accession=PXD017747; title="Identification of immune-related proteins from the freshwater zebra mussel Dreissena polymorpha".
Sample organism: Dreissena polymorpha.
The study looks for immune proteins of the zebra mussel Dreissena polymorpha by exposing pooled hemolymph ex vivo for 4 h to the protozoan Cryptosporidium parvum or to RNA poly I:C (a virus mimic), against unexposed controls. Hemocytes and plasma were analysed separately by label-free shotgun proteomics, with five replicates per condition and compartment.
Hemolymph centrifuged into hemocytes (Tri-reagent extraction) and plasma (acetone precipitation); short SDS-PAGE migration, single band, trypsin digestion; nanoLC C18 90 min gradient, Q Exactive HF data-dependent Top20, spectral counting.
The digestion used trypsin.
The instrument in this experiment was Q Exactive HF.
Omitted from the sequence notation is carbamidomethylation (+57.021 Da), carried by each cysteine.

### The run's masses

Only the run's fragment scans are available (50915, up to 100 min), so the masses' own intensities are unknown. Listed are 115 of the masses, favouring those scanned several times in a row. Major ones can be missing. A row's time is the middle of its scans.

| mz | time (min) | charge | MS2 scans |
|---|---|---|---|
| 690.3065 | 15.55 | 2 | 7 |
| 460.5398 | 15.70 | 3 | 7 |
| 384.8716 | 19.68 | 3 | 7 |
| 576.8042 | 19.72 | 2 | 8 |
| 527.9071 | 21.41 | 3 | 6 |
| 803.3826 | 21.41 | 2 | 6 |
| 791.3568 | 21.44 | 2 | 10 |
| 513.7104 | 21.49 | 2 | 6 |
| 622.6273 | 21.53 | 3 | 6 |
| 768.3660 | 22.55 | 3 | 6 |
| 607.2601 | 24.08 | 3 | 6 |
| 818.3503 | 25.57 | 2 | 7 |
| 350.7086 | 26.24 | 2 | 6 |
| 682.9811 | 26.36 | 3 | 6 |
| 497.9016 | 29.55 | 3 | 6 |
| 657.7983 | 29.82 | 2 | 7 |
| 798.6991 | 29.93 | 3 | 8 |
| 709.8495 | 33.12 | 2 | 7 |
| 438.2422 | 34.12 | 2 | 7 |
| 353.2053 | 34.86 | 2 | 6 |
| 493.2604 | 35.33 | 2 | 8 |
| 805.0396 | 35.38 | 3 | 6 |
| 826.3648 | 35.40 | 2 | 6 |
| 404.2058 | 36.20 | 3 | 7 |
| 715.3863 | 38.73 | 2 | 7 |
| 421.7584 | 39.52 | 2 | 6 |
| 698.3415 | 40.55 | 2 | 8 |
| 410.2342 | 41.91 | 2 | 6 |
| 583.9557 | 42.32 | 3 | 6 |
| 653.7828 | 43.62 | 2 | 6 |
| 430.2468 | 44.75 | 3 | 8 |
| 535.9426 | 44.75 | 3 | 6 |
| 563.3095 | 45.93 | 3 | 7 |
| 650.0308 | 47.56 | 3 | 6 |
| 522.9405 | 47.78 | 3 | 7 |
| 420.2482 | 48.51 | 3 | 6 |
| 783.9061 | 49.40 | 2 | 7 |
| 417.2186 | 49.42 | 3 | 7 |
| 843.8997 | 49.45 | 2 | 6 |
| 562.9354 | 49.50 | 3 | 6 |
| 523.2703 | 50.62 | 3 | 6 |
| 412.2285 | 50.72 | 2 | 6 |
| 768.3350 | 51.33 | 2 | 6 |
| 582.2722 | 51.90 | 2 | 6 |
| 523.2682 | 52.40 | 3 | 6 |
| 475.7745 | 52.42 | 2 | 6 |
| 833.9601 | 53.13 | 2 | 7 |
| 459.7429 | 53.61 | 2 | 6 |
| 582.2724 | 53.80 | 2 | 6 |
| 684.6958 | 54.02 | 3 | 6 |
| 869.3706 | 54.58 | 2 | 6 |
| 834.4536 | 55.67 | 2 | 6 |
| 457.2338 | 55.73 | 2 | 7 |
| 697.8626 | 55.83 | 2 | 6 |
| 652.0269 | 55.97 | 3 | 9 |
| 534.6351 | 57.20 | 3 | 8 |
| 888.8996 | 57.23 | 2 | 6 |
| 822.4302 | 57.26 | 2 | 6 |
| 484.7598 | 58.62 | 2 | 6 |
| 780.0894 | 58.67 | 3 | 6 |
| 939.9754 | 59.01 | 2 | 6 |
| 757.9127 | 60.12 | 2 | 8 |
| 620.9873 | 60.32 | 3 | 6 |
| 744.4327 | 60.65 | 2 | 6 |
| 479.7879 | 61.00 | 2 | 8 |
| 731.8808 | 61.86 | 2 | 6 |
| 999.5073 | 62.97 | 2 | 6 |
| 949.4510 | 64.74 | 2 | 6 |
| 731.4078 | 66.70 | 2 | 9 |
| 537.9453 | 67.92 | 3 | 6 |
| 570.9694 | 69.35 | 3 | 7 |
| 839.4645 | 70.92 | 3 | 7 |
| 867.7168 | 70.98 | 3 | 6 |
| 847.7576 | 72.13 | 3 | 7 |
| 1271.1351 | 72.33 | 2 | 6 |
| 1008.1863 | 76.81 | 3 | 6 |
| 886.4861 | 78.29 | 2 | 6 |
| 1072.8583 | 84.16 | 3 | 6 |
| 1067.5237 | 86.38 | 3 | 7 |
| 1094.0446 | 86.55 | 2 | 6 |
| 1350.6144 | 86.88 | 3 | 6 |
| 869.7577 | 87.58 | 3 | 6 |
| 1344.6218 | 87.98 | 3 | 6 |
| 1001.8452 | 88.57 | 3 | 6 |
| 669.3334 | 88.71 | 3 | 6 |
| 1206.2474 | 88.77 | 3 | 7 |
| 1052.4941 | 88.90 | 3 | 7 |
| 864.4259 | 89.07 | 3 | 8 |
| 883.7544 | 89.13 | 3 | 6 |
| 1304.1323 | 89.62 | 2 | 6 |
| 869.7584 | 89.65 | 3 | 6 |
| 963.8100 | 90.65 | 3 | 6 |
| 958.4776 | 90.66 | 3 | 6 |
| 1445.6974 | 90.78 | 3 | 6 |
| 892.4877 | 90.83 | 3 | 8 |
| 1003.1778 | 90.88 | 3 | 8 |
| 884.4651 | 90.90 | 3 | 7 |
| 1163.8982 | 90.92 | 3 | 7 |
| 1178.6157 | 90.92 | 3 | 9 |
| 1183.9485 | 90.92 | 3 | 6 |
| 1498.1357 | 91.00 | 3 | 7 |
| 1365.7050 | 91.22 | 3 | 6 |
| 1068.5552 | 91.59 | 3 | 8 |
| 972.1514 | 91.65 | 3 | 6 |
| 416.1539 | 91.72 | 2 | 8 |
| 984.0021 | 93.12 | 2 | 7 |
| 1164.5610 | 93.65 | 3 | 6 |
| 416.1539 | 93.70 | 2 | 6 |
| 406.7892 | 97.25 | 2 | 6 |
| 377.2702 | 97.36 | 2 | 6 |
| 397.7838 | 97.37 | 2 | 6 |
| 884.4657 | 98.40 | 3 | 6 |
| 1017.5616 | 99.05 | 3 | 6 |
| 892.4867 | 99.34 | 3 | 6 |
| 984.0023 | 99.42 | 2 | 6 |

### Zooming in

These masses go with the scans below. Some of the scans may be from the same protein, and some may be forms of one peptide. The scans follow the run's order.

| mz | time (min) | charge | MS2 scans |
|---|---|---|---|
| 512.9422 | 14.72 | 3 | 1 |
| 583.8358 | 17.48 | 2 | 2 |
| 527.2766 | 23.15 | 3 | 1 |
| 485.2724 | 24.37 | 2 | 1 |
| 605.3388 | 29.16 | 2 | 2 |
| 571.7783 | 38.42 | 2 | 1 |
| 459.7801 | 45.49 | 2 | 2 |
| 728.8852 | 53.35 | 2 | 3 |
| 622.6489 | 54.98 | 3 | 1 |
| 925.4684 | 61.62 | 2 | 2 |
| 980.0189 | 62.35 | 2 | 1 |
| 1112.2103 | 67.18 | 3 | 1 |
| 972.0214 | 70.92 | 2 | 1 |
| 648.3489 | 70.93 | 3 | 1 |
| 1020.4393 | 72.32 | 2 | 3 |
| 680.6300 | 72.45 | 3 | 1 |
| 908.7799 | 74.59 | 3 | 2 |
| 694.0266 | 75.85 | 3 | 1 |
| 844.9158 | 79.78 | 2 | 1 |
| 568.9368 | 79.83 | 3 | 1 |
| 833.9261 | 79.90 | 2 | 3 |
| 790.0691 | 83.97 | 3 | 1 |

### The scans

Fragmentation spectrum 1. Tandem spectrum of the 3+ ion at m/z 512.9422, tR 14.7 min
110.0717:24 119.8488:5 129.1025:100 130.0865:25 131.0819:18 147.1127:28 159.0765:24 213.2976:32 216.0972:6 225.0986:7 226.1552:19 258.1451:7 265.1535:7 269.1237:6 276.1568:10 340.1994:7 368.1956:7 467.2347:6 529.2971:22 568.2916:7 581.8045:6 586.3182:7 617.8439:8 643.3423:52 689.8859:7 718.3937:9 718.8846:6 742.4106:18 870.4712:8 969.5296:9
Assignments: 147.1127 [y1]; 276.1568 [y2]; 529.2971 [y5]; 265.1535 [y5++]; 586.3182 [y6]; 643.3423 [y7]; 742.4106 [y8]; 870.4712 [y9]; 969.5296 [y10]; 617.8439 [y12++]; 689.8859 [y14++]; 718.3937 [y15++]; 159.0765 [b2]; 216.0972 [b3]; 568.2916 [b6]; 581.8045 [b13++]; 129.1025 [y1-H2O]; 130.0865 [y1-NH3]; 258.1451 [y2-H2O]; 131.0819 [a2]; 225.0986 [int. SH]; 269.1237 [int. GGPG]; 110.0717 [imm H]
Call: TGGSHKVQVGGPGVEK (99%)

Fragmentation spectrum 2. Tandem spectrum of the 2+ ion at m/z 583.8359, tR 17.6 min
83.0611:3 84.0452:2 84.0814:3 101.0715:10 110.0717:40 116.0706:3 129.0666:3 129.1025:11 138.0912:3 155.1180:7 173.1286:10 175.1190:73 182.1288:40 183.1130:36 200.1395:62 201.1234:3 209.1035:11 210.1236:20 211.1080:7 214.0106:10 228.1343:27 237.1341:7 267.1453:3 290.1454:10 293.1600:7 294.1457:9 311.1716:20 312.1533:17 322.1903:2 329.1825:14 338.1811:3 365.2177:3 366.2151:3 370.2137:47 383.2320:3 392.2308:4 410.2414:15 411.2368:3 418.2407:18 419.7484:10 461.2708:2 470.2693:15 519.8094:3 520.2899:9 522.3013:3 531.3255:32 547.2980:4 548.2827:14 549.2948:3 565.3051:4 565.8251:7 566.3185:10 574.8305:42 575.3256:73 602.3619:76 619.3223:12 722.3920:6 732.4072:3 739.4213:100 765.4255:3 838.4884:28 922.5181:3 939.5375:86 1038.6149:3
Assignments: 175.1190 [y1]; 290.1454 [y2]; 418.2407 [y3]; 531.3255 [y4]; 602.3619 [y5]; 739.4213 [y6]; 370.2137 [y6++]; 838.4884 [y7]; 419.7484 [y7++]; 939.5375 [y8]; 470.2693 [y8++]; 1038.6149 [y9]; 519.8094 [y9++]; 228.1343 [b2]; 329.1825 [b3]; 565.3051 [b5]; 722.3920 [y6-NH3]; 411.2368 [y7-NH3++]; 922.5181 [y8-NH3]; 461.2708 [y8-H2O++]; 210.1236 [b2-H2O]; 211.1080 [b2-NH3]; 311.1716 [b3-H2O]; 312.1533 [b3-NH3]; 410.2414 [b4-H2O]; 547.2980 [b5-H2O]; 548.2827 [b5-NH3]; 619.3223 [b6-NH3]; 732.4072 [b7-NH3]; 366.2151 [b7-H2O++]; 101.0715 [a1]; 200.1395 [a2]; 574.8305 [parent-H2O++]; 575.3256 [parent-NH3++]; 173.1286 [int. VT-CO]; 183.1130 [int. VT-H2O]; 201.1234 [int. VT]; 209.1035 [int. HA]; 237.1341 [int. VH]; 322.1903 [int. HAL]; 338.1811 [int. TVH]; 84.0452 [imm Q-NH3]; 84.0814 [imm K-NH3]; 110.0717 [imm H]
Call: QVTVHALKDR (99%)

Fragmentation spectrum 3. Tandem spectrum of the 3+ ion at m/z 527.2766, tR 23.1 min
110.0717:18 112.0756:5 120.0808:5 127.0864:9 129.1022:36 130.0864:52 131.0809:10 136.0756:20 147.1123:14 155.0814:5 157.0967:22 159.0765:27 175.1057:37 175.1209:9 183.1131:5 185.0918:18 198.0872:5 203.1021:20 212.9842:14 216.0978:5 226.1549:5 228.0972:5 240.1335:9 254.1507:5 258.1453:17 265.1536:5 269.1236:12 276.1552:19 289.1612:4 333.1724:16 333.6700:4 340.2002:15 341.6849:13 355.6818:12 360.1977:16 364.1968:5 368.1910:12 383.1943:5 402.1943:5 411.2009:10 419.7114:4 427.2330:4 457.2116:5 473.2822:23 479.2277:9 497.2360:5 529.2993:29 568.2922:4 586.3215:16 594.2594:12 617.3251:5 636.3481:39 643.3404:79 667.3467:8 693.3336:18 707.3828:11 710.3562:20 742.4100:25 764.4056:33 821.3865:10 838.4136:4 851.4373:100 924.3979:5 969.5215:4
Against scan 1, the neutral mass is about 43.00 Da heavier. Recurring here: scan 1's b3, y1, y2, y5, y5++, y6, y7 and y8.
Assignments: 147.1123 [y1]; 276.1552 [y2]; 529.2993 [y5]; 265.1536 [y5++]; 586.3215 [y6]; 643.3404 [y7]; 742.4100 [y8]; 159.0765 [b2]; 216.0978 [b3]; 710.3562 [b7]; 355.6818 [b7++]; 838.4136 [b8]; 419.7114 [b8++]; 129.1022 [y1-H2O]; 130.0864 [y1-NH3]; 258.1453 [y2-H2O]; 198.0872 [b3-H2O]; 594.2594 [b6-NH3]; 693.3336 [b7-NH3]; 821.3865 [b8-NH3]; 411.2009 [b8-NH3++]; 131.0809 [a2]; 127.0864 [int. GP-CO]; 155.0814 [int. GP]; 157.0967 [int. VG]; 254.1507 [int. PGV]; 269.1236 [int. GGPG]; 383.1943 [int. PGVE]; 110.0717 [imm H]
Call: TGGSHK(carb)VQVGGPGVEK (85%)

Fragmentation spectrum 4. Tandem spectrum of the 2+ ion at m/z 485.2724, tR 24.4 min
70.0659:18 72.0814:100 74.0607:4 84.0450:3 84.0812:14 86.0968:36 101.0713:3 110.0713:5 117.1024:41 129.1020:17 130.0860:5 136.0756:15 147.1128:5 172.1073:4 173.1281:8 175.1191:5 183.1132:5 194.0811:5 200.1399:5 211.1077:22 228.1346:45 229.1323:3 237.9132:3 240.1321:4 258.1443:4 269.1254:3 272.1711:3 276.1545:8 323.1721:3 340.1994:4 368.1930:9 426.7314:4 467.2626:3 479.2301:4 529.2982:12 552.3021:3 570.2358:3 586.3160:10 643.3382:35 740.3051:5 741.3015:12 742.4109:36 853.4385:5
Against scan 1, the neutral mass is about 567.27 Da lighter. Recurring here: that scan's y1, y2, y5, y6, y7 and y8.
Assignments: 147.1128 [y1]; 276.1545 [y2]; 529.2982 [y5]; 586.3160 [y6]; 643.3382 [y7]; 742.4109 [y8]; 228.1346 [b2]; 129.1020 [y1-H2O]; 130.0860 [y1-NH3]; 258.1443 [y2-H2O]; 853.4385 [y9-NH3]; 426.7314 [y9-H2O++]; 211.1077 [b2-NH3]; 200.1399 [a2]; 269.1254 [int. GGPG]; 70.0659 [imm P]; 72.0814 [imm V]; 84.0450 [imm E-H2O]; 84.0812 [imm K-NH3]; 101.0713 [imm Q]
Call: VQVGGPGVEK (99%)

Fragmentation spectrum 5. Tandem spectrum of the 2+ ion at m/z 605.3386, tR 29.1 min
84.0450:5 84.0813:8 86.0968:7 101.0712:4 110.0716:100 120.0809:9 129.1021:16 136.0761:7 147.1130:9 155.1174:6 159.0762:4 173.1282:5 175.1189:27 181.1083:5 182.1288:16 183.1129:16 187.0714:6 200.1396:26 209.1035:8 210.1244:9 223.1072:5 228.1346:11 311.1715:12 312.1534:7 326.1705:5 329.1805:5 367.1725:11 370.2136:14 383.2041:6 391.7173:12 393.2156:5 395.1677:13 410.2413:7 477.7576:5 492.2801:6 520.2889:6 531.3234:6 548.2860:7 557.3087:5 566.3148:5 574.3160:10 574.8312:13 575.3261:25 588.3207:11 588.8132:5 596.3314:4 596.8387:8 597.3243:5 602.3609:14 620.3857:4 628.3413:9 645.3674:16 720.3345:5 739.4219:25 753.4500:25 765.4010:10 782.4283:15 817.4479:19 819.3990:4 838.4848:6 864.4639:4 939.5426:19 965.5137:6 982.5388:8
Compared with scan 2, the neutral mass is about 43.01 Da heavier. Shared peaks include scan 2's b2, b3 and y1. Shifted by that mass, divided by the ion's charge: scan 2's y5 to 645.3674, y6 to 782.4283, y6++ to 391.7173, y8 to 982.5388.
Assignments: 175.1189 [y1]; 645.3674 [y5]; 782.4283 [y6]; 391.7173 [y6++]; 982.5388 [y8]; 228.1346 [b2]; 329.1805 [b3]; 557.3087 [y4-NH3]; 628.3413 [y5-NH3]; 765.4010 [y6-NH3]; 383.2041 [y6-NH3++]; 864.4639 [y7-NH3]; 965.5137 [y8-NH3]; 210.1244 [b2-H2O]; 311.1715 [b3-H2O]; 312.1534 [b3-NH3]; 410.2413 [b4-H2O]; 548.2860 [b5-NH3]; 101.0712 [a1]; 200.1396 [a2]; 596.3314 [parent-H2O++]; 181.1083 [int. HA-CO]; 209.1035 [int. HA]; 84.0450 [imm Q-NH3]; 86.0968 [imm L/I]; 110.0716 [imm H]
Call: QVTVHALK(carb)DR (80%)

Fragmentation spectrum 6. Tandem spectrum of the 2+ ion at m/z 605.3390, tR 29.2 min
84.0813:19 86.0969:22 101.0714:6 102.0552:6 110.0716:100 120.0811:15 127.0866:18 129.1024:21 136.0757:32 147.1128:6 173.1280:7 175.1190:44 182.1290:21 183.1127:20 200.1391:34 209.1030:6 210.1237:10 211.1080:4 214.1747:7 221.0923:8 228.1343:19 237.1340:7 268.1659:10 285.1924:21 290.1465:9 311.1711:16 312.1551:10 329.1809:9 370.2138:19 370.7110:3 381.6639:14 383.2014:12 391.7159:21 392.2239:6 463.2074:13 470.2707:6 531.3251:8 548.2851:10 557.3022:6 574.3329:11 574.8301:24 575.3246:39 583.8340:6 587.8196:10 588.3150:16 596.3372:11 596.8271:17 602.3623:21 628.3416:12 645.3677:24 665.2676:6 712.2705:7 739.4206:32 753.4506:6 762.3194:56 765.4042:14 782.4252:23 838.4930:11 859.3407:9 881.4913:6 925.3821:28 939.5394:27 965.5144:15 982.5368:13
Compared with scan 2, this peptide measures about 43.01 Da heavier. The peaks in common include that scan's b2, b3, y1 and y2. Moved by the same mass, divided by the ion's charge: scan 2's y4 to 574.3329, y5 to 645.3677, y6 to 782.4252, y6++ to 391.7159, y7 to 881.4913.
Assignments: 175.1190 [y1]; 290.1465 [y2]; 574.3329 [y4]; 645.3677 [y5]; 782.4252 [y6]; 391.7159 [y6++]; 881.4913 [y7]; 982.5368 [y8]; 228.1343 [b2]; 329.1809 [b3]; 557.3022 [y4-NH3]; 628.3416 [y5-NH3]; 765.4042 [y6-NH3]; 383.2014 [y6-NH3++]; 965.5144 [y8-NH3]; 210.1237 [b2-H2O]; 211.1080 [b2-NH3]; 311.1711 [b3-H2O]; 312.1551 [b3-NH3]; 548.2851 [b5-NH3]; 101.0714 [a1]; 200.1391 [a2]; 596.3372 [parent-H2O++]; 596.8271 [parent-NH3++]; 209.1030 [int. HA]; 237.1340 [int. VH]; 285.1924 [int. LK(carb)]; 86.0969 [imm L/I]; 110.0716 [imm H]
Call: QVTVHALK(carb)DR (90%)

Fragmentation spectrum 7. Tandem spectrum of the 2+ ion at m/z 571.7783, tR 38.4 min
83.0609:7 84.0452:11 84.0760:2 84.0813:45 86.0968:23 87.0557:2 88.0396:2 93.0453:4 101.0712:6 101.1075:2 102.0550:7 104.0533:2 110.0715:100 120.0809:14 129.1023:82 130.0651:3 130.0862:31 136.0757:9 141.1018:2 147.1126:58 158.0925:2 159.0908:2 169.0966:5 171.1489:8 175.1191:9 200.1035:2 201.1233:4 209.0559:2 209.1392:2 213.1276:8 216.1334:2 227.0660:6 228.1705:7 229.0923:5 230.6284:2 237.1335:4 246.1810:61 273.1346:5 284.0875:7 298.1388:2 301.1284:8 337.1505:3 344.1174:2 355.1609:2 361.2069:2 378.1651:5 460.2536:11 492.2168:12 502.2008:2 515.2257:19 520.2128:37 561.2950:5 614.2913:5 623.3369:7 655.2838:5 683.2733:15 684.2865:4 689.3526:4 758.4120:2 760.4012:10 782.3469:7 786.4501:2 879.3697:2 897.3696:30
Assignments: 147.1126 [y1]; 246.1810 [y2]; 361.2069 [y3]; 623.3369 [y5]; 760.4012 [y6]; 227.0660 [b2]; 284.0875 [b3]; 520.2128 [b5]; 683.2733 [b6]; 782.3469 [b7]; 897.3696 [b8]; 129.1023 [y1-H2O]; 130.0862 [y1-NH3]; 228.1705 [y2-H2O]; 209.0559 [b2-H2O]; 502.2008 [b5-H2O]; 879.3697 [b8-H2O]; 102.0550 [a1]; 492.2168 [a5]; 655.2838 [a6]; 209.1392 [int. VH-CO]; 237.1335 [int. VH]; 273.1346 [int. HY-CO]; 301.1284 [int. HY]; 378.1651 [int. YVD]; 515.2257 [int. HYVD]; 84.0452 [imm E-H2O]; 84.0813 [imm K-NH3]; 88.0396 [imm D]; 101.1075 [imm K]; 110.0715 [imm H]; 136.0757 [imm Y]
Call: EN(-nh3)GVHYVDVK (75%)

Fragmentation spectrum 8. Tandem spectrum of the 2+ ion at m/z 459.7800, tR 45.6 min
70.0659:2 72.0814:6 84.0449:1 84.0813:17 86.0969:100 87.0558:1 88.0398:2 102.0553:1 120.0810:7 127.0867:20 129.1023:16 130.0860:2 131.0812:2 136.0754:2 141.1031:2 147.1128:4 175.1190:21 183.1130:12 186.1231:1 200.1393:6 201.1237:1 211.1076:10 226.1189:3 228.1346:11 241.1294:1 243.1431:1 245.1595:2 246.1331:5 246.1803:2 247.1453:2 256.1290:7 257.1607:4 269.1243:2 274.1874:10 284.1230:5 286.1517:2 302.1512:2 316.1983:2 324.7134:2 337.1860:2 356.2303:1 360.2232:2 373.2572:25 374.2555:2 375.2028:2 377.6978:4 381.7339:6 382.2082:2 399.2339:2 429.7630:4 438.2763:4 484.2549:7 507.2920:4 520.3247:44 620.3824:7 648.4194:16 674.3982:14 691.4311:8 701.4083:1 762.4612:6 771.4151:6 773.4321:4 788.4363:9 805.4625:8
Assignments: 175.1190 [y1]; 274.1874 [y2]; 373.2572 [y3]; 520.3247 [y4]; 691.4311 [y5]; 805.4625 [y6]; 228.1346 [b2]; 399.2339 [b3]; 257.1607 [y2-NH3]; 356.2303 [y3-NH3]; 674.3982 [y5-NH3]; 788.4363 [y6-NH3]; 211.1076 [b2-NH3]; 382.2082 [b3-NH3]; 200.1393 [a2]; 247.1453 [int. FV]; 286.1517 [int. NK(carb)]; 72.0814 [imm V]; 86.0969 [imm L/I]; 87.0558 [imm N]; 120.0810 [imm F]
Call: LNK(carb)FVVR (85%)

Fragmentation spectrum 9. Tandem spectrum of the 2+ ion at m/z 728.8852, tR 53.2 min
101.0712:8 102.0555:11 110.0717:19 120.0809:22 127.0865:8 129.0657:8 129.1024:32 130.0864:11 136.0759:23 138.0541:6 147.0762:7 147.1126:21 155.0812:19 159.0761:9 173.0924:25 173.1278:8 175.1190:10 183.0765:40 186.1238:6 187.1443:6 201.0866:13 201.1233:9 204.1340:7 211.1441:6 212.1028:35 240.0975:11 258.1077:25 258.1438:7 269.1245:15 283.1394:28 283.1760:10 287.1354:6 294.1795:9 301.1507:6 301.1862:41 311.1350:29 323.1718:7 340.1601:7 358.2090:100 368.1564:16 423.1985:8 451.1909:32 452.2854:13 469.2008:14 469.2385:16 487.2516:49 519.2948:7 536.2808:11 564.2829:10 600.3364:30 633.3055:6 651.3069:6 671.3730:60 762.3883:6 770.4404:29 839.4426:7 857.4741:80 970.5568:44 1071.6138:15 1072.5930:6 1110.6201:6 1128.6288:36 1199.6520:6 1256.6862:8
Assignments: 147.1126 [y1]; 204.1340 [y2]; 301.1862 [y3]; 358.2090 [y4]; 487.2516 [y5]; 600.3364 [y6]; 671.3730 [y7]; 770.4404 [y8]; 857.4741 [y9]; 970.5568 [y10]; 1071.6138 [y11]; 1128.6288 [y12]; 1199.6520 [y13]; 1256.6862 [y14]; 201.0866 [b2]; 258.1077 [b3]; 129.1024 [y1-H2O]; 130.0864 [y1-NH3]; 186.1238 [y2-H2O]; 283.1760 [y3-H2O]; 469.2385 [y5-H2O]; 1110.6201 [y12-H2O]; 183.0765 [b2-H2O]; 240.0975 [b3-H2O]; 311.1350 [b4-H2O]; 368.1564 [b5-H2O]; 469.2008 [b6-H2O]; 102.0555 [a1]; 173.0924 [a2]; 101.0712 [int. AG-CO]; 127.0865 [int. GP-CO]; 129.0657 [int. AG]; 155.0812 [int. GP]; 159.0761 [int. GT]; 173.1278 [int. LS-CO]; 201.1233 [int. LS]; 212.1028 [int. GPG]; 258.1438 [int. SVA]; 287.1354 [int. GAGT]
Call: EAGAGTLSVAIEGPGK (99%)

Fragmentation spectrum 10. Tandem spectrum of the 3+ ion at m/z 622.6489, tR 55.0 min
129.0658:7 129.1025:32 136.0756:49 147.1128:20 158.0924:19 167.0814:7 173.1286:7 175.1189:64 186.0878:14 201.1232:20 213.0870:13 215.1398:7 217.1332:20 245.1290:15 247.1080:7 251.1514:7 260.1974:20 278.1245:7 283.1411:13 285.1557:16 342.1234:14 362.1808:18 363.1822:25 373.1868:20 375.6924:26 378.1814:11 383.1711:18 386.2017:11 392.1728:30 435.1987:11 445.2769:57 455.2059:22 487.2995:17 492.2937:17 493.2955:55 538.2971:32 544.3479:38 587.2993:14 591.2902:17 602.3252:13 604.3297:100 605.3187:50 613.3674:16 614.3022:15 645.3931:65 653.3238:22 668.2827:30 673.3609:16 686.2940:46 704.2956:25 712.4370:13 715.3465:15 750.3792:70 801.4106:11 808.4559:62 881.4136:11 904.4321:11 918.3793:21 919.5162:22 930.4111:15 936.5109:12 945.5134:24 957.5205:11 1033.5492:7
Assignments: 147.1128 [y1]; 260.1974 [y2]; 445.2769 [y4]; 544.3479 [y5]; 645.3931 [y6]; 808.4559 [y7]; 936.5109 [y8]; 342.1234 [b3]; 455.2059 [b4]; 686.2940 [b7]; 392.1728 [b8++]; 930.4111 [b9]; 129.1025 [y1-H2O]; 278.1245 [b3-CH4SO]; 668.2827 [b7-H2O]; 383.1711 [b8-H2O++]; 285.1557 [int. VGQ]; 373.1868 [int. PFQ]; 386.2017 [int. TVGQ]; 136.0756 [imm Y]
Call: GM(ox)HISGSPFQYTVGQLK (90%)

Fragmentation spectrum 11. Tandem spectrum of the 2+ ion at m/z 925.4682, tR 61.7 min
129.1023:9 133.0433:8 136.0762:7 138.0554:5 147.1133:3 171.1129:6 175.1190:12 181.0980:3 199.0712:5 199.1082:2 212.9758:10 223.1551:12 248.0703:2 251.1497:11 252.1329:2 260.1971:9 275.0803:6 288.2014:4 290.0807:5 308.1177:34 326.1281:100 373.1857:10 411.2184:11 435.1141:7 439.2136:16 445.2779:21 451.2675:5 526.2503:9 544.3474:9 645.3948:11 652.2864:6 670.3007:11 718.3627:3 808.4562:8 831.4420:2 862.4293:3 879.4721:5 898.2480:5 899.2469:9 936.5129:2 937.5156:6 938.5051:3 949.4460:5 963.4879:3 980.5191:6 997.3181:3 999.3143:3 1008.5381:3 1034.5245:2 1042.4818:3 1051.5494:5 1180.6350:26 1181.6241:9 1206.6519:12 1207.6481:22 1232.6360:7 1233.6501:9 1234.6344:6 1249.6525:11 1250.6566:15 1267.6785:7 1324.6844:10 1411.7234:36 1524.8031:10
Compared with scan 10, the neutral mass is about 16.00 Da lighter. Shared peaks include scan 10's y1, y2, y4, y5, y6, y7 and y8. Shifted by that mass: that scan's b3 to 326.1281, b4 to 439.2136, b7 to 670.3007.
Assignments: 147.1133 [y1]; 260.1971 [y2]; 445.2779 [y4]; 544.3474 [y5]; 645.3948 [y6]; 808.4562 [y7]; 936.5129 [y8]; 1180.6350 [y10]; 1267.6785 [y11]; 1324.6844 [y12]; 1411.7234 [y13]; 1524.8031 [y14]; 831.4420 [y15++]; 326.1281 [b3]; 439.2136 [b4]; 526.2503 [b5]; 670.3007 [b7]; 1042.4818 [b10]; 129.1023 [y1-H2O]; 1249.6525 [y11-H2O]; 1250.6566 [y11-NH3]; 308.1177 [b3-H2O]; 652.2864 [b7-H2O]; 411.2184 [a4]; 223.1551 [int. HI-CO]; 251.1497 [int. HI]; 373.1857 [int. PFQ]; 136.0762 [imm Y]
Call: GMHISGSPFQYTVGQLK (99%)

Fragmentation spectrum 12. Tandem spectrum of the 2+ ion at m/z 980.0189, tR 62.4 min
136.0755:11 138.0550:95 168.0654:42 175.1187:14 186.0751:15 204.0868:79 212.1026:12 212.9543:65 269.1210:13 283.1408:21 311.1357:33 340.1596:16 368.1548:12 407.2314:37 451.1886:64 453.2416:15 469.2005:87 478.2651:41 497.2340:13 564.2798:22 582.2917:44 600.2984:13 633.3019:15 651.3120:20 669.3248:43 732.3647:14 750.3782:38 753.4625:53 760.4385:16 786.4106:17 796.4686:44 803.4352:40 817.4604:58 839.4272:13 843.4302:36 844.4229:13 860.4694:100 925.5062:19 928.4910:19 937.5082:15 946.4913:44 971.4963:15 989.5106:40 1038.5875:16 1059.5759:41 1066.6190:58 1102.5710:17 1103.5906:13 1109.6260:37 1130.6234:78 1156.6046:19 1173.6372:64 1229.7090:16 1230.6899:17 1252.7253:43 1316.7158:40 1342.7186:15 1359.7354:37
Assignments: 407.2314 [y3]; 478.2651 [y4]; 803.4352 [y7]; 860.4694 [y8]; 989.5106 [y9]; 1102.5710 [y10]; 1173.6372 [y11]; 1359.7354 [y13]; 600.2984 [b7]; 786.4106 [b9]; 1156.6046 [b13]; 796.4686 [y8-CH4SO]; 843.4302 [y8-NH3]; 925.5062 [y9-CH4SO]; 1342.7186 [y13-NH3]; 311.1357 [b4-H2O]; 368.1548 [b5-H2O]; 469.2005 [b6-H2O]; 582.2917 [b7-H2O]; 669.3248 [b8-H2O]; 839.4272 [b10-H2O]; 732.3647 [b16-H2O++]; 971.4963 [parent-NH3++]; 212.1026 [int. GPG]
Call: EAGAGTLSVAIEGPGK(carb)AM(ox)IK (35%)

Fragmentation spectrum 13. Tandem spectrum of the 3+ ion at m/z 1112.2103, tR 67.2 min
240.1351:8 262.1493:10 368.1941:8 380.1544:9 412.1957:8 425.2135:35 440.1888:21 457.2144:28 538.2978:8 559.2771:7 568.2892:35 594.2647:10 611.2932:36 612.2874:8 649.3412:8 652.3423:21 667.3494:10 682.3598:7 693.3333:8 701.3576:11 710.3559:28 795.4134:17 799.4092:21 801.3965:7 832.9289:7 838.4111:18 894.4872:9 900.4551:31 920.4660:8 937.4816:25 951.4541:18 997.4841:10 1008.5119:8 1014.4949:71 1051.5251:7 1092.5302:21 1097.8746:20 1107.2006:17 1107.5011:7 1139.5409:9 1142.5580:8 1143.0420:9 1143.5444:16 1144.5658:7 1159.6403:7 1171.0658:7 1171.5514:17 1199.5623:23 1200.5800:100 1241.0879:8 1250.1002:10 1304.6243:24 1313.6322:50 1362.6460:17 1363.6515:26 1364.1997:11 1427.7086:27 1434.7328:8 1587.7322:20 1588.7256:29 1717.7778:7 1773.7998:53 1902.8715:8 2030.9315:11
Compared with scan 3, the neutral mass is about 1754.80 Da heavier. Shared peaks include scan 3's b7 and b8. Shifted by that mass: scan 3's y2 to 2030.9315 (y16 here).
Assignments: 262.1493 [y2]; 425.2135 [y3]; 538.2978 [y4]; 652.3423 [y5]; 799.4092 [y6]; 900.4551 [y7]; 1014.4949 [y8]; 1200.5800 [y9]; 1427.7086 [y11]; 1587.7322 [y12]; 1773.7998 [y14]; 951.4541 [y15++]; 2030.9315 [y16]; 1171.0658 [y20++]; 1199.5623 [y21++]; 1362.6460 [y24++]; 440.1888 [b5]; 611.2932 [b6]; 710.3559 [b7]; 838.4111 [b8]; 937.4816 [b9]; 1051.5251 [b11]; 997.4841 [y8-NH3]; 1304.6243 [y23-NH3++]; 594.2647 [b6-NH3]; 693.3333 [b7-NH3]; 920.4660 [b9-NH3]; 801.3965 [b17-NH3++]; 412.1957 [a5]; 682.3598 [a7]; 1588.7256 [y12 isotope]
Call: TGGSHK(carb)VQVGGPGVEKGECNLWNTFNIYSR (90%)

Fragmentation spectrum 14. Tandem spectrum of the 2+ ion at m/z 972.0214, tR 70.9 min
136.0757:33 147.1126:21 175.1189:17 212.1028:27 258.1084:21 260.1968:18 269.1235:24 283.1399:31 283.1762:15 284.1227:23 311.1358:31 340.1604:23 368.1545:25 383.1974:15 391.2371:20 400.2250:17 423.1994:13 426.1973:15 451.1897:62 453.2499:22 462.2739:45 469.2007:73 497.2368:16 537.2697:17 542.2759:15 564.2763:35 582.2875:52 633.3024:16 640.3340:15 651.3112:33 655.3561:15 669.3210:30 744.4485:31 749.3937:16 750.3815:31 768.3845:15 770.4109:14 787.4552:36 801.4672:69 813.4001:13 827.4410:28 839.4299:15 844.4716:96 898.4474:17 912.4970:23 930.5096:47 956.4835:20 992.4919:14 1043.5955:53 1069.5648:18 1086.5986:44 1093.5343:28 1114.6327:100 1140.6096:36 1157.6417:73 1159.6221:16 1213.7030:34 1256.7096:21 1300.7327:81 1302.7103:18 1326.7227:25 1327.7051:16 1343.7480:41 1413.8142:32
Assignments: none made
Call: none found

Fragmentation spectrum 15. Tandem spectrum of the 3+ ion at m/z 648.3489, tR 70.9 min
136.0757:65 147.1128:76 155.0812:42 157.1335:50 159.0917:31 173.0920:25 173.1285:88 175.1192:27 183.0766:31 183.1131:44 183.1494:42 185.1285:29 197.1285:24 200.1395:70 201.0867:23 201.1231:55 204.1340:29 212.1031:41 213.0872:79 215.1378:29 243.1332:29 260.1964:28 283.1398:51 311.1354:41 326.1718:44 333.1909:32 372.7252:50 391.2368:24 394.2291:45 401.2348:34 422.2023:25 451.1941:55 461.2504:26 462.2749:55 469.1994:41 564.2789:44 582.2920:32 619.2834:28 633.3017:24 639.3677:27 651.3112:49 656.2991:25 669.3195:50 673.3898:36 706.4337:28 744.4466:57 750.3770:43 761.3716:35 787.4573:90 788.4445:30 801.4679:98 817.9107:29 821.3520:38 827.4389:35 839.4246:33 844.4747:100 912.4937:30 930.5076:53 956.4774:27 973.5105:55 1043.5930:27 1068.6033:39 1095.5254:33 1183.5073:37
Assignments: none made
Call: not identified

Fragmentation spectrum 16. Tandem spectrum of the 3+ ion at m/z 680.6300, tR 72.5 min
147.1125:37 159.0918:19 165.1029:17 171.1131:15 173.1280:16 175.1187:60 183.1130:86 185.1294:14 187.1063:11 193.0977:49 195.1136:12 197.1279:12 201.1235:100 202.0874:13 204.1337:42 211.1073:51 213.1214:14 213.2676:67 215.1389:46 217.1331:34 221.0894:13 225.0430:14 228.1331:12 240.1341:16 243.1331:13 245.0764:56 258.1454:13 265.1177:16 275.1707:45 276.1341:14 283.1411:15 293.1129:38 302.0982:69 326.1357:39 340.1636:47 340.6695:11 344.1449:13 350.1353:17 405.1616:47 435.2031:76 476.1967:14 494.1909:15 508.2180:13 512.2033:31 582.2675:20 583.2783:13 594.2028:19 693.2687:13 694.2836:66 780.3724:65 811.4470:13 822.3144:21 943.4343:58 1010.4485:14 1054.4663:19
Assignments: 147.1125 [y1]; 204.1337 [y2]; 275.1707 [y3]; 435.2031 [y4]; 582.2675 [y5]; 340.1636 [y6++]; 780.3724 [y7]; 943.4343 [y8]; 344.1449 [b3]; 693.2687 [b6]; 822.3144 [b7]; 187.1063 [y2-NH3]; 258.1454 [y3-NH3]; 1054.4663 [y9-NH3]; 211.1073 [b2-H2O]; 326.1357 [b3-H2O]; 512.2033 [b5-H2O]; 201.1235 [a2]; 193.0977 [int. GY-CO]; 221.0894 [int. GY]; 245.0764 [int. DE]; 265.1177 [int. YT]; 276.1341 [int. FQ]; 293.1129 [int. YE]; 302.0982 [int. DEG]; 350.1353 [int. EGY]; 476.1967 [int. PFCA]
Call: EVDEGYEFQYTPFCAGK (99%)

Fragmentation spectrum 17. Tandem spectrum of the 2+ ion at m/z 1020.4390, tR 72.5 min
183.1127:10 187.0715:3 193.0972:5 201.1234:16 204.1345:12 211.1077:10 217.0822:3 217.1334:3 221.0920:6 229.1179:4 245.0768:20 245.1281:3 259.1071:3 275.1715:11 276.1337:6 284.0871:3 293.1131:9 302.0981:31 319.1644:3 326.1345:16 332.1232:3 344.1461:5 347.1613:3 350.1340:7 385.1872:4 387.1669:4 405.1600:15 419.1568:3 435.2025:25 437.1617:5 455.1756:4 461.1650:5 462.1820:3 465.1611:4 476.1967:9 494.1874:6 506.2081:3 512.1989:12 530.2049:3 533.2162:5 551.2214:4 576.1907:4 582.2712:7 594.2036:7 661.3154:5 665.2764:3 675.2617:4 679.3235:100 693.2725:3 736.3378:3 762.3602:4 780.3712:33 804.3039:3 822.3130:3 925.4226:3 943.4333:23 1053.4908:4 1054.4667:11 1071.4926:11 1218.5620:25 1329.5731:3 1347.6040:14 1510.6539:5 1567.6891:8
The same neutral mass as scan 16, at another charge and at about the same time. The peaks in common include that scan's b6, b7, y2, y3, y4, y5, y7 and y8.
Assignments: 204.1345 [y2]; 275.1715 [y3]; 435.2025 [y4]; 582.2712 [y5]; 679.3235 [y6]; 780.3712 [y7]; 943.4333 [y8]; 1071.4926 [y9]; 1218.5620 [y10]; 1347.6040 [y11]; 1567.6891 [y13]; 229.1179 [b2]; 344.1461 [b3]; 530.2049 [b5]; 693.2725 [b6]; 822.3130 [b7]; 762.3602 [y7-H2O]; 925.4226 [y8-H2O]; 1053.4908 [y9-H2O]; 1054.4667 [y9-NH3]; 211.1077 [b2-H2O]; 326.1345 [b3-H2O]; 455.1756 [b4-H2O]; 512.1989 [b5-H2O]; 675.2617 [b6-H2O]; 804.3039 [b7-H2O]; 201.1234 [a2]; 665.2764 [a6]; 187.0715 [int. EG]; 193.0972 [int. GY-CO]; 217.0822 [int. DE-CO]; 217.1334 [int. PF-CO]; 221.0920 [int. GY]; 245.0768 [int. DE]; 245.1281 [int. PF]; 276.1337 [int. FQ]; 284.0871 [int. DEG-H2O]; 293.1131 [int. YE]; 302.0981 [int. DEG]; 332.1232 [int. EGY-H2O]; 350.1340 [int. EGY]; 405.1600 [int. PFC]; 465.1611 [int. DEGY]; 476.1967 [int. PFCA]; 506.2081 [int. TPFC]; 533.2162 [int. PFCAG]
Call: EVDEGYEFQYTPFCAGK (99%)

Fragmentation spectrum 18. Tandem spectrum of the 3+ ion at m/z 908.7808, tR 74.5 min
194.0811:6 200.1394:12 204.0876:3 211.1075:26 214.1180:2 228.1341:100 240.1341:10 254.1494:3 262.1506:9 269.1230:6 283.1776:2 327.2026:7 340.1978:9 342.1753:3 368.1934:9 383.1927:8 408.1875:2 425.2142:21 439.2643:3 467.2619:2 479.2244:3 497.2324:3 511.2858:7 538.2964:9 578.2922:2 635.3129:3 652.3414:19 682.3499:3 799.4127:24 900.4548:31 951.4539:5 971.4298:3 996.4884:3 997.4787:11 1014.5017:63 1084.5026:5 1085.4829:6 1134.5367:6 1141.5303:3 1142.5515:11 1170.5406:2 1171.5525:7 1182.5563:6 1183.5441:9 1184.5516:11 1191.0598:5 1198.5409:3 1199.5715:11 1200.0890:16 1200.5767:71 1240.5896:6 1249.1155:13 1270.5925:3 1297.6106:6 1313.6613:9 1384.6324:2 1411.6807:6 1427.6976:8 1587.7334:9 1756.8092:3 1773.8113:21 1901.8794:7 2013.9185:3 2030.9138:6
Relative to scan 4, the neutral mass is about 1754.79 Da heavier. Recurring here: scan 4's b2. Moved by the same mass: that scan's y1 to 1901.8794 (y15 here), y2 to 2030.9138 (y16 here).
Assignments: 262.1506 [y2]; 425.2142 [y3]; 652.3414 [y5]; 799.4127 [y6]; 900.4548 [y7]; 1014.5017 [y8]; 1200.5767 [y9]; 1313.6613 [y10]; 1427.6976 [y11]; 1587.7334 [y12]; 1773.8113 [y14]; 1901.8794 [y15]; 951.4539 [y15++]; 2030.9138 [y16]; 1142.5515 [y19++]; 1199.5715 [y21++]; 1249.1155 [y22++]; 228.1341 [b2]; 327.2026 [b3]; 538.2964 [b6]; 1297.6106 [b13]; 1411.6807 [b14]; 408.1875 [y3-NH3]; 635.3129 [y5-NH3]; 996.4884 [y8-H2O]; 997.4787 [y8-NH3]; 1182.5563 [y9-H2O]; 1183.5441 [y9-NH3]; 2013.9185 [y16-NH3]; 1191.0598 [y21-NH3++]; 1240.5896 [y22-NH3++]; 211.1075 [b2-NH3]; 578.2922 [b7-NH3]; 467.2619 [b10-H2O++]; 200.1394 [a2]; 214.1180 [int. VGG]; 254.1494 [int. PGV]; 269.1230 [int. GGPG]; 342.1753 [int. QVGG]; 383.1927 [int. PGVE]; 511.2858 [int. PGVEK]; 1184.5516 [y9-NH3 isotope]
Call: VQVGGPGVEKGECNLWNTFNIYSR (99%)

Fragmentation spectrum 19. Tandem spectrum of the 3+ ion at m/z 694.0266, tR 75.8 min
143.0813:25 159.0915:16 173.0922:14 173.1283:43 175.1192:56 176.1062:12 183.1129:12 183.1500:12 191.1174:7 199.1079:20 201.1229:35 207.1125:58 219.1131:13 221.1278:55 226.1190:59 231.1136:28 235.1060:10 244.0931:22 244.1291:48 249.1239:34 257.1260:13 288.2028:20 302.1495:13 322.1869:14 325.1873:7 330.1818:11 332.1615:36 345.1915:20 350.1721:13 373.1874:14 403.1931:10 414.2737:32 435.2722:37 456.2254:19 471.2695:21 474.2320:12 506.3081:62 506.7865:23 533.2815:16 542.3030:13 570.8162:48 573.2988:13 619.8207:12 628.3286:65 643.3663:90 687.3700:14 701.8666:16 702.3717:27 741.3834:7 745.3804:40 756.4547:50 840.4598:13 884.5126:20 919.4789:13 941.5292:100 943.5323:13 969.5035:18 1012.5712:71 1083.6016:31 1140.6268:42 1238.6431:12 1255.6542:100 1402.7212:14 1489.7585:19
Assignments: 175.1192 [y1]; 288.2028 [y2]; 435.2722 [y3]; 506.3081 [y4]; 643.3663 [y5]; 322.1869 [y5++]; 756.4547 [y6]; 884.5126 [y7]; 941.5292 [y8]; 471.2695 [y8++]; 1012.5712 [y9]; 506.7865 [y9++]; 1083.6016 [y10]; 542.3030 [y10++]; 1140.6268 [y11]; 570.8162 [y11++]; 1255.6542 [y12]; 628.3286 [y12++]; 1402.7212 [y13]; 701.8666 [y13++]; 1489.7585 [y14]; 745.3804 [y14++]; 969.5035 [y18++]; 143.0813 [b2]; 244.1291 [b3]; 619.8207 [y12-NH3++]; 226.1190 [b3-H2O]; 373.1874 [b4-H2O]; 474.2320 [b5-H2O]; 573.2988 [b6-H2O]; 173.0922 [int. AT]; 173.1283 [int. TV-CO]; 183.1129 [int. TV-H2O]; 191.1174 [int. AF-CO]; 201.1229 [int. TV]; 207.1125 [int. SF-CO]; 219.1131 [int. AF]; 221.1278 [int. TF-CO]; 231.1136 [int. TF-H2O]; 235.1060 [int. SF]; 244.0931 [int. N(deam)GA]; 249.1239 [int. TF]; 257.1260 [int. AGQ]; 332.1615 [int. TFT-H2O]; 350.1721 [int. TFT]; 702.3717 [y13++ isotope]
Call: AATFTVSFN(deam)GAAGQLHAFIR (99%)

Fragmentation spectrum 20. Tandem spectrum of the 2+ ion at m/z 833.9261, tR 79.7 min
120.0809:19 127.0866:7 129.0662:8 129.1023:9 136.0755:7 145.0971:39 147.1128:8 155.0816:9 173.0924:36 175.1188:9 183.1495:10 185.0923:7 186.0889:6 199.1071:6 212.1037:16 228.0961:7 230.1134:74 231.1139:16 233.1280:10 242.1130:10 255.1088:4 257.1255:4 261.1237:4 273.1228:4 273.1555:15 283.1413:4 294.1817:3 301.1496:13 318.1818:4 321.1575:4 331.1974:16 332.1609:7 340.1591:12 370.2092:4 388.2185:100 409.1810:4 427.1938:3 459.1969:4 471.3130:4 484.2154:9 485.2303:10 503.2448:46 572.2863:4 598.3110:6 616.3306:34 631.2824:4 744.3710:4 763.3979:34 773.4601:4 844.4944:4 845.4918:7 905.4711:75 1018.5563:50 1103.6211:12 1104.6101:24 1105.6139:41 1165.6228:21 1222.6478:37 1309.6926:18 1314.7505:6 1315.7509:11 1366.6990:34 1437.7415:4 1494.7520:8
Assignments: 147.1128 [y1]; 331.1974 [y3]; 388.2185 [y4]; 503.2448 [y5]; 616.3306 [y6]; 763.3979 [y7]; 905.4711 [y9]; 1018.5563 [y10]; 1165.6228 [y11]; 1222.6478 [y12]; 1366.6990 [y14]; 1437.7415 [y15]; 1494.7520 [y16]; 173.0924 [b2]; 230.1134 [b3]; 301.1496 [b4]; 129.1023 [y1-H2O]; 370.2092 [y4-H2O]; 485.2303 [y5-H2O]; 155.0816 [b2-H2O]; 212.1037 [b3-H2O]; 283.1413 [b4-H2O]; 340.1591 [b5-H2O]; 427.1938 [b6-H2O]; 484.2154 [b7-H2O]; 631.2824 [b8-H2O]; 744.3710 [b9-H2O]; 145.0971 [a2]; 273.1555 [a4]; 129.0662 [int. AG]; 185.0923 [int. PS]; 186.0889 [int. GAG]; 242.1130 [int. GPS]; 257.1255 [int. AGAG]; 318.1818 [int. GFL]; 120.0809 [imm F]
Call: TAGAGSGFLAAFIDGPSK (99%)

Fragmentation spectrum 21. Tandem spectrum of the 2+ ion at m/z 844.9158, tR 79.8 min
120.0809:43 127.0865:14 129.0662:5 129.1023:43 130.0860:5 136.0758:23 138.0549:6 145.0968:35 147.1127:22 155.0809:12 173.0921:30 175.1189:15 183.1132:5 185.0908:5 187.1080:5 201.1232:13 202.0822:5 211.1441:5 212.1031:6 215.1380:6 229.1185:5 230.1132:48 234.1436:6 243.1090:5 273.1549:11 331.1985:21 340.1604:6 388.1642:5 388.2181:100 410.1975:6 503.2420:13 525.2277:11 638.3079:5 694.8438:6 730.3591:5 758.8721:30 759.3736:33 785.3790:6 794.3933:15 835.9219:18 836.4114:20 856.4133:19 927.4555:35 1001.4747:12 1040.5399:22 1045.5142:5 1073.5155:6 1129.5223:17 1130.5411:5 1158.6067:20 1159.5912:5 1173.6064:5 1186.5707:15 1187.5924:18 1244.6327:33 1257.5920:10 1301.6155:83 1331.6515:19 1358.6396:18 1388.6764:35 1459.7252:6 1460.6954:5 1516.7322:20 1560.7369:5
Compared with scan 20, the neutral mass is about 21.98 Da heavier. Shared peaks include scan 20's b2, b3, y1, y3 and y4. Moved by the same mass: scan 20's y5 to 525.2277, y6 to 638.3079, y7 to 785.3790, y9 to 927.4555, y10 to 1040.5399.
Assignments: 147.1127 [y1]; 234.1436 [y2]; 331.1985 [y3]; 388.2181 [y4]; 525.2277 [y5]; 638.3079 [y6]; 785.3790 [y7]; 856.4133 [y8]; 927.4555 [y9]; 1040.5399 [y10]; 1187.5924 [y11]; 1244.6327 [y12]; 1331.6515 [y13]; 1388.6764 [y14]; 694.8438 [y14++]; 1459.7252 [y15]; 730.3591 [y15++]; 1516.7322 [y16]; 758.8721 [y16++]; 794.3933 [y17++]; 173.0921 [b2]; 230.1132 [b3]; 1301.6155 [b14]; 1358.6396 [b15]; 129.1023 [y1-H2O]; 130.0860 [y1-NH3]; 155.0809 [b2-H2O]; 212.1031 [b3-H2O]; 340.1604 [b5-H2O]; 145.0968 [a2]; 835.9219 [parent-H2O++]; 836.4114 [parent-NH3++]; 129.0662 [int. AG]; 185.0908 [int. PS]; 202.0822 [int. GSG]; 120.0809 [imm F]; 759.3736 [y16++ isotope]
Call: TAGAGSGFLAAFIDGPSK with a sodium ion in place of a proton (+21.982 Da); the site is not settled (90%)

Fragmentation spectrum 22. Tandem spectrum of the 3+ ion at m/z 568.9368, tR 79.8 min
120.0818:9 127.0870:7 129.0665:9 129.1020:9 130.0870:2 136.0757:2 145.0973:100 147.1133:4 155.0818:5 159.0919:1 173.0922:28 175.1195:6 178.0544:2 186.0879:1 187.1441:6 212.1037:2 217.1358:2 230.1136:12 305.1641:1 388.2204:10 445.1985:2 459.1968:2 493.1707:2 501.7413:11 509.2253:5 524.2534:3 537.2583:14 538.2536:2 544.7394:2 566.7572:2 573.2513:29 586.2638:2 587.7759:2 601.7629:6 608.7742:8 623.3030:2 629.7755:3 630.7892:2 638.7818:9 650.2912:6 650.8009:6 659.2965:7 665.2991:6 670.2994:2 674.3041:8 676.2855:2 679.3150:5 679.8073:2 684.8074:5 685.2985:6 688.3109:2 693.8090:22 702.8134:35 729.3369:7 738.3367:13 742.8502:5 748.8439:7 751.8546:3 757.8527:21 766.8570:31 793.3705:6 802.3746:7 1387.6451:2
Assignments: 147.1133 [y1]; 388.2204 [y4]; 630.7892 [y12++]; 674.3041 [y13++]; 702.8134 [y14++]; 738.3367 [y15++]; 766.8570 [y16++]; 802.3746 [y17++]; 173.0922 [b2]; 230.1136 [b3]; 445.1985 [b6]; 129.1020 [y1-H2O]; 130.0870 [y1-NH3]; 665.2991 [y13-H2O++]; 1387.6451 [y14-NH3]; 693.8090 [y14-H2O++]; 729.3369 [y15-H2O++]; 757.8527 [y16-H2O++]; 793.3705 [y17-H2O++]; 155.0818 [b2-H2O]; 212.1037 [b3-H2O]; 145.0973 [a2]; 129.0665 [int. AG]; 186.0879 [int. GAG]; 120.0818 [imm F]
Call: TAGAGSGFLAAFIDGPSK with a calcium ion in place of two protons (+37.947 Da) (unlocalised) (40%)

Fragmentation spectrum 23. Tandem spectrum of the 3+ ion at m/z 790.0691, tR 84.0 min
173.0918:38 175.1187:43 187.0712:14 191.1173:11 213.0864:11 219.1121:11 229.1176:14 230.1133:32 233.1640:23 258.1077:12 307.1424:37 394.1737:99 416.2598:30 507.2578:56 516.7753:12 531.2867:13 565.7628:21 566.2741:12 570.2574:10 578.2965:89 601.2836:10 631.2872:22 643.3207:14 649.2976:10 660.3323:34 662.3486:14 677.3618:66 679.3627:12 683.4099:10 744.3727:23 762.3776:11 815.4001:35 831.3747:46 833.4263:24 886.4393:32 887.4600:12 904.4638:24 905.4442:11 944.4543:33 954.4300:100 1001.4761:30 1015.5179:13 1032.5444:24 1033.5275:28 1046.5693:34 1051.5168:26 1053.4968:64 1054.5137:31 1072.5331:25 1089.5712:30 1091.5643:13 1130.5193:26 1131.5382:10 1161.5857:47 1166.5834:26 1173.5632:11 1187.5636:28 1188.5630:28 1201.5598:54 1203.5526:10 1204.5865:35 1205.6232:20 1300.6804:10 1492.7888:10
Against scan 20, the neutral mass is about 701.35 Da heavier. The peaks in common include that scan's b2 and b3. Moved by the same mass: that scan's y3 to 1032.5444 (y9 here), y4 to 1089.5712 (y10 here), y5 to 1204.5865 (y11 here).
Assignments: 307.1424 [y2]; 394.1737 [y3]; 507.2578 [y4]; 578.2965 [y5]; 677.3618 [y6]; 1032.5444 [y9]; 516.7753 [y9++]; 1089.5712 [y10]; 1204.5865 [y11]; 173.0918 [b2]; 230.1133 [b3]; 649.2976 [b8]; 762.3776 [b9]; 1051.5168 [b12]; 660.3323 [y6-NH3]; 1015.5179 [y9-NH3]; 1072.5331 [y10-NH3]; 1187.5636 [y11-NH3]; 631.2872 [b8-H2O]; 744.3727 [b9-H2O]; 815.4001 [b10-H2O]; 886.4393 [b11-H2O]; 191.1173 [int. AF-CO]; 219.1121 [int. AF]; 229.1176 [int. ID]; 1188.5630 [y11-NH3 isotope]
Call: TAGAGSGFLAAFIDGPSK(carb)VALSCK (90%)

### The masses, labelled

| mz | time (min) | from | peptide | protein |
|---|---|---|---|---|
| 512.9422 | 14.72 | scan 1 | TGGSHKVQVGGPGVEK | Filamin-A (A0A9D4RKE0) |
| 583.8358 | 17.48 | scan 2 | QVTVHALKDR | Filamin-A (A0A9D4RKE0) |
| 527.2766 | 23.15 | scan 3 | TGGSHK(carb)VQVGGPGVEK | Filamin-A (A0A9D4RKE0) |
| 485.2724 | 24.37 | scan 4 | VQVGGPGVEK | Filamin-A (A0A9D4RKE0) |
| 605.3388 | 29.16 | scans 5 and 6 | QVTVHALK(carb)DR | Filamin-A (A0A9D4RKE0) |
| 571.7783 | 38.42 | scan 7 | EN(-nh3)GVHYVDVK (uncertain) | Filamin-A (A0A9D4RKE0), if the peptide is right |
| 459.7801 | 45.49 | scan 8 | LNK(carb)FVVR | Filamin-A (A0A9D4RKE0) |
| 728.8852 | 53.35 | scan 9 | EAGAGTLSVAIEGPGK | Filamin-A (A0A9D4RKE0) |
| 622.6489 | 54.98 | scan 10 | GM(ox)HISGSPFQYTVGQLK | Filamin-A (A0A9D4RKE0) |
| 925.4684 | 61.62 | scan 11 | GMHISGSPFQYTVGQLK | Filamin-A (A0A9D4RKE0) |
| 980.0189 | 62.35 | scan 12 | EAGAGTLSVAIEGPGK(carb)AM(ox)IK (only a guess) | Filamin-A (A0A9D4RKE0), if the peptide is right |
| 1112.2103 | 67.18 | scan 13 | TGGSHK(carb)VQVGGPGVEKGECNLWNTFNIYSR | Filamin-A (A0A9D4RKE0) |
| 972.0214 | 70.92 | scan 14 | no label | - |
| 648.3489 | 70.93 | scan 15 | no label | - |
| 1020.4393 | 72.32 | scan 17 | EVDEGYEFQYTPFCAGK | Filamin-A (A0A9D4RKE0) |
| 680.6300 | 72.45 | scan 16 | EVDEGYEFQYTPFCAGK | Filamin-A (A0A9D4RKE0) |
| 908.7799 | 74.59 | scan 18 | VQVGGPGVEKGECNLWNTFNIYSR | Filamin-A (A0A9D4RKE0) |
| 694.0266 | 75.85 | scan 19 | AATFTVSFN(deam)GAAGQLHAFIR | Filamin-A (A0A9D4RKE0) |
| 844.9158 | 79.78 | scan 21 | TAGAGSGFLAAFIDGPSK with a sodium ion in place of a proton (+21.982 Da); the site is not settled | Filamin-A (A0A9D4RKE0) |
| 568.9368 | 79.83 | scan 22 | TAGAGSGFLAAFIDGPSK with a calcium ion in place of two protons (+37.947 Da); the site is not settled (only a guess) | Filamin-A (A0A9D4RKE0), if the peptide is right |
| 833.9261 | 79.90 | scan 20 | TAGAGSGFLAAFIDGPSK | Filamin-A (A0A9D4RKE0) |
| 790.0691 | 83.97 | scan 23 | TAGAGSGFLAAFIDGPSK(carb)VALSCK | Filamin-A (A0A9D4RKE0) |

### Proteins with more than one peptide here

- Scans 1, 2, 3, 4, 6, 8, 9, 10, 11, 13, 16, 17, 18, 19, 20, 21 and 23: 12 peptides of Filamin-A (DPMN_032751, A0A9D4RKE0). These scans cover residues 427-489, 543-552, 559-578 and 654-701 of its 916 residues. Scans 5, 7, 12 and 22 may belong here too.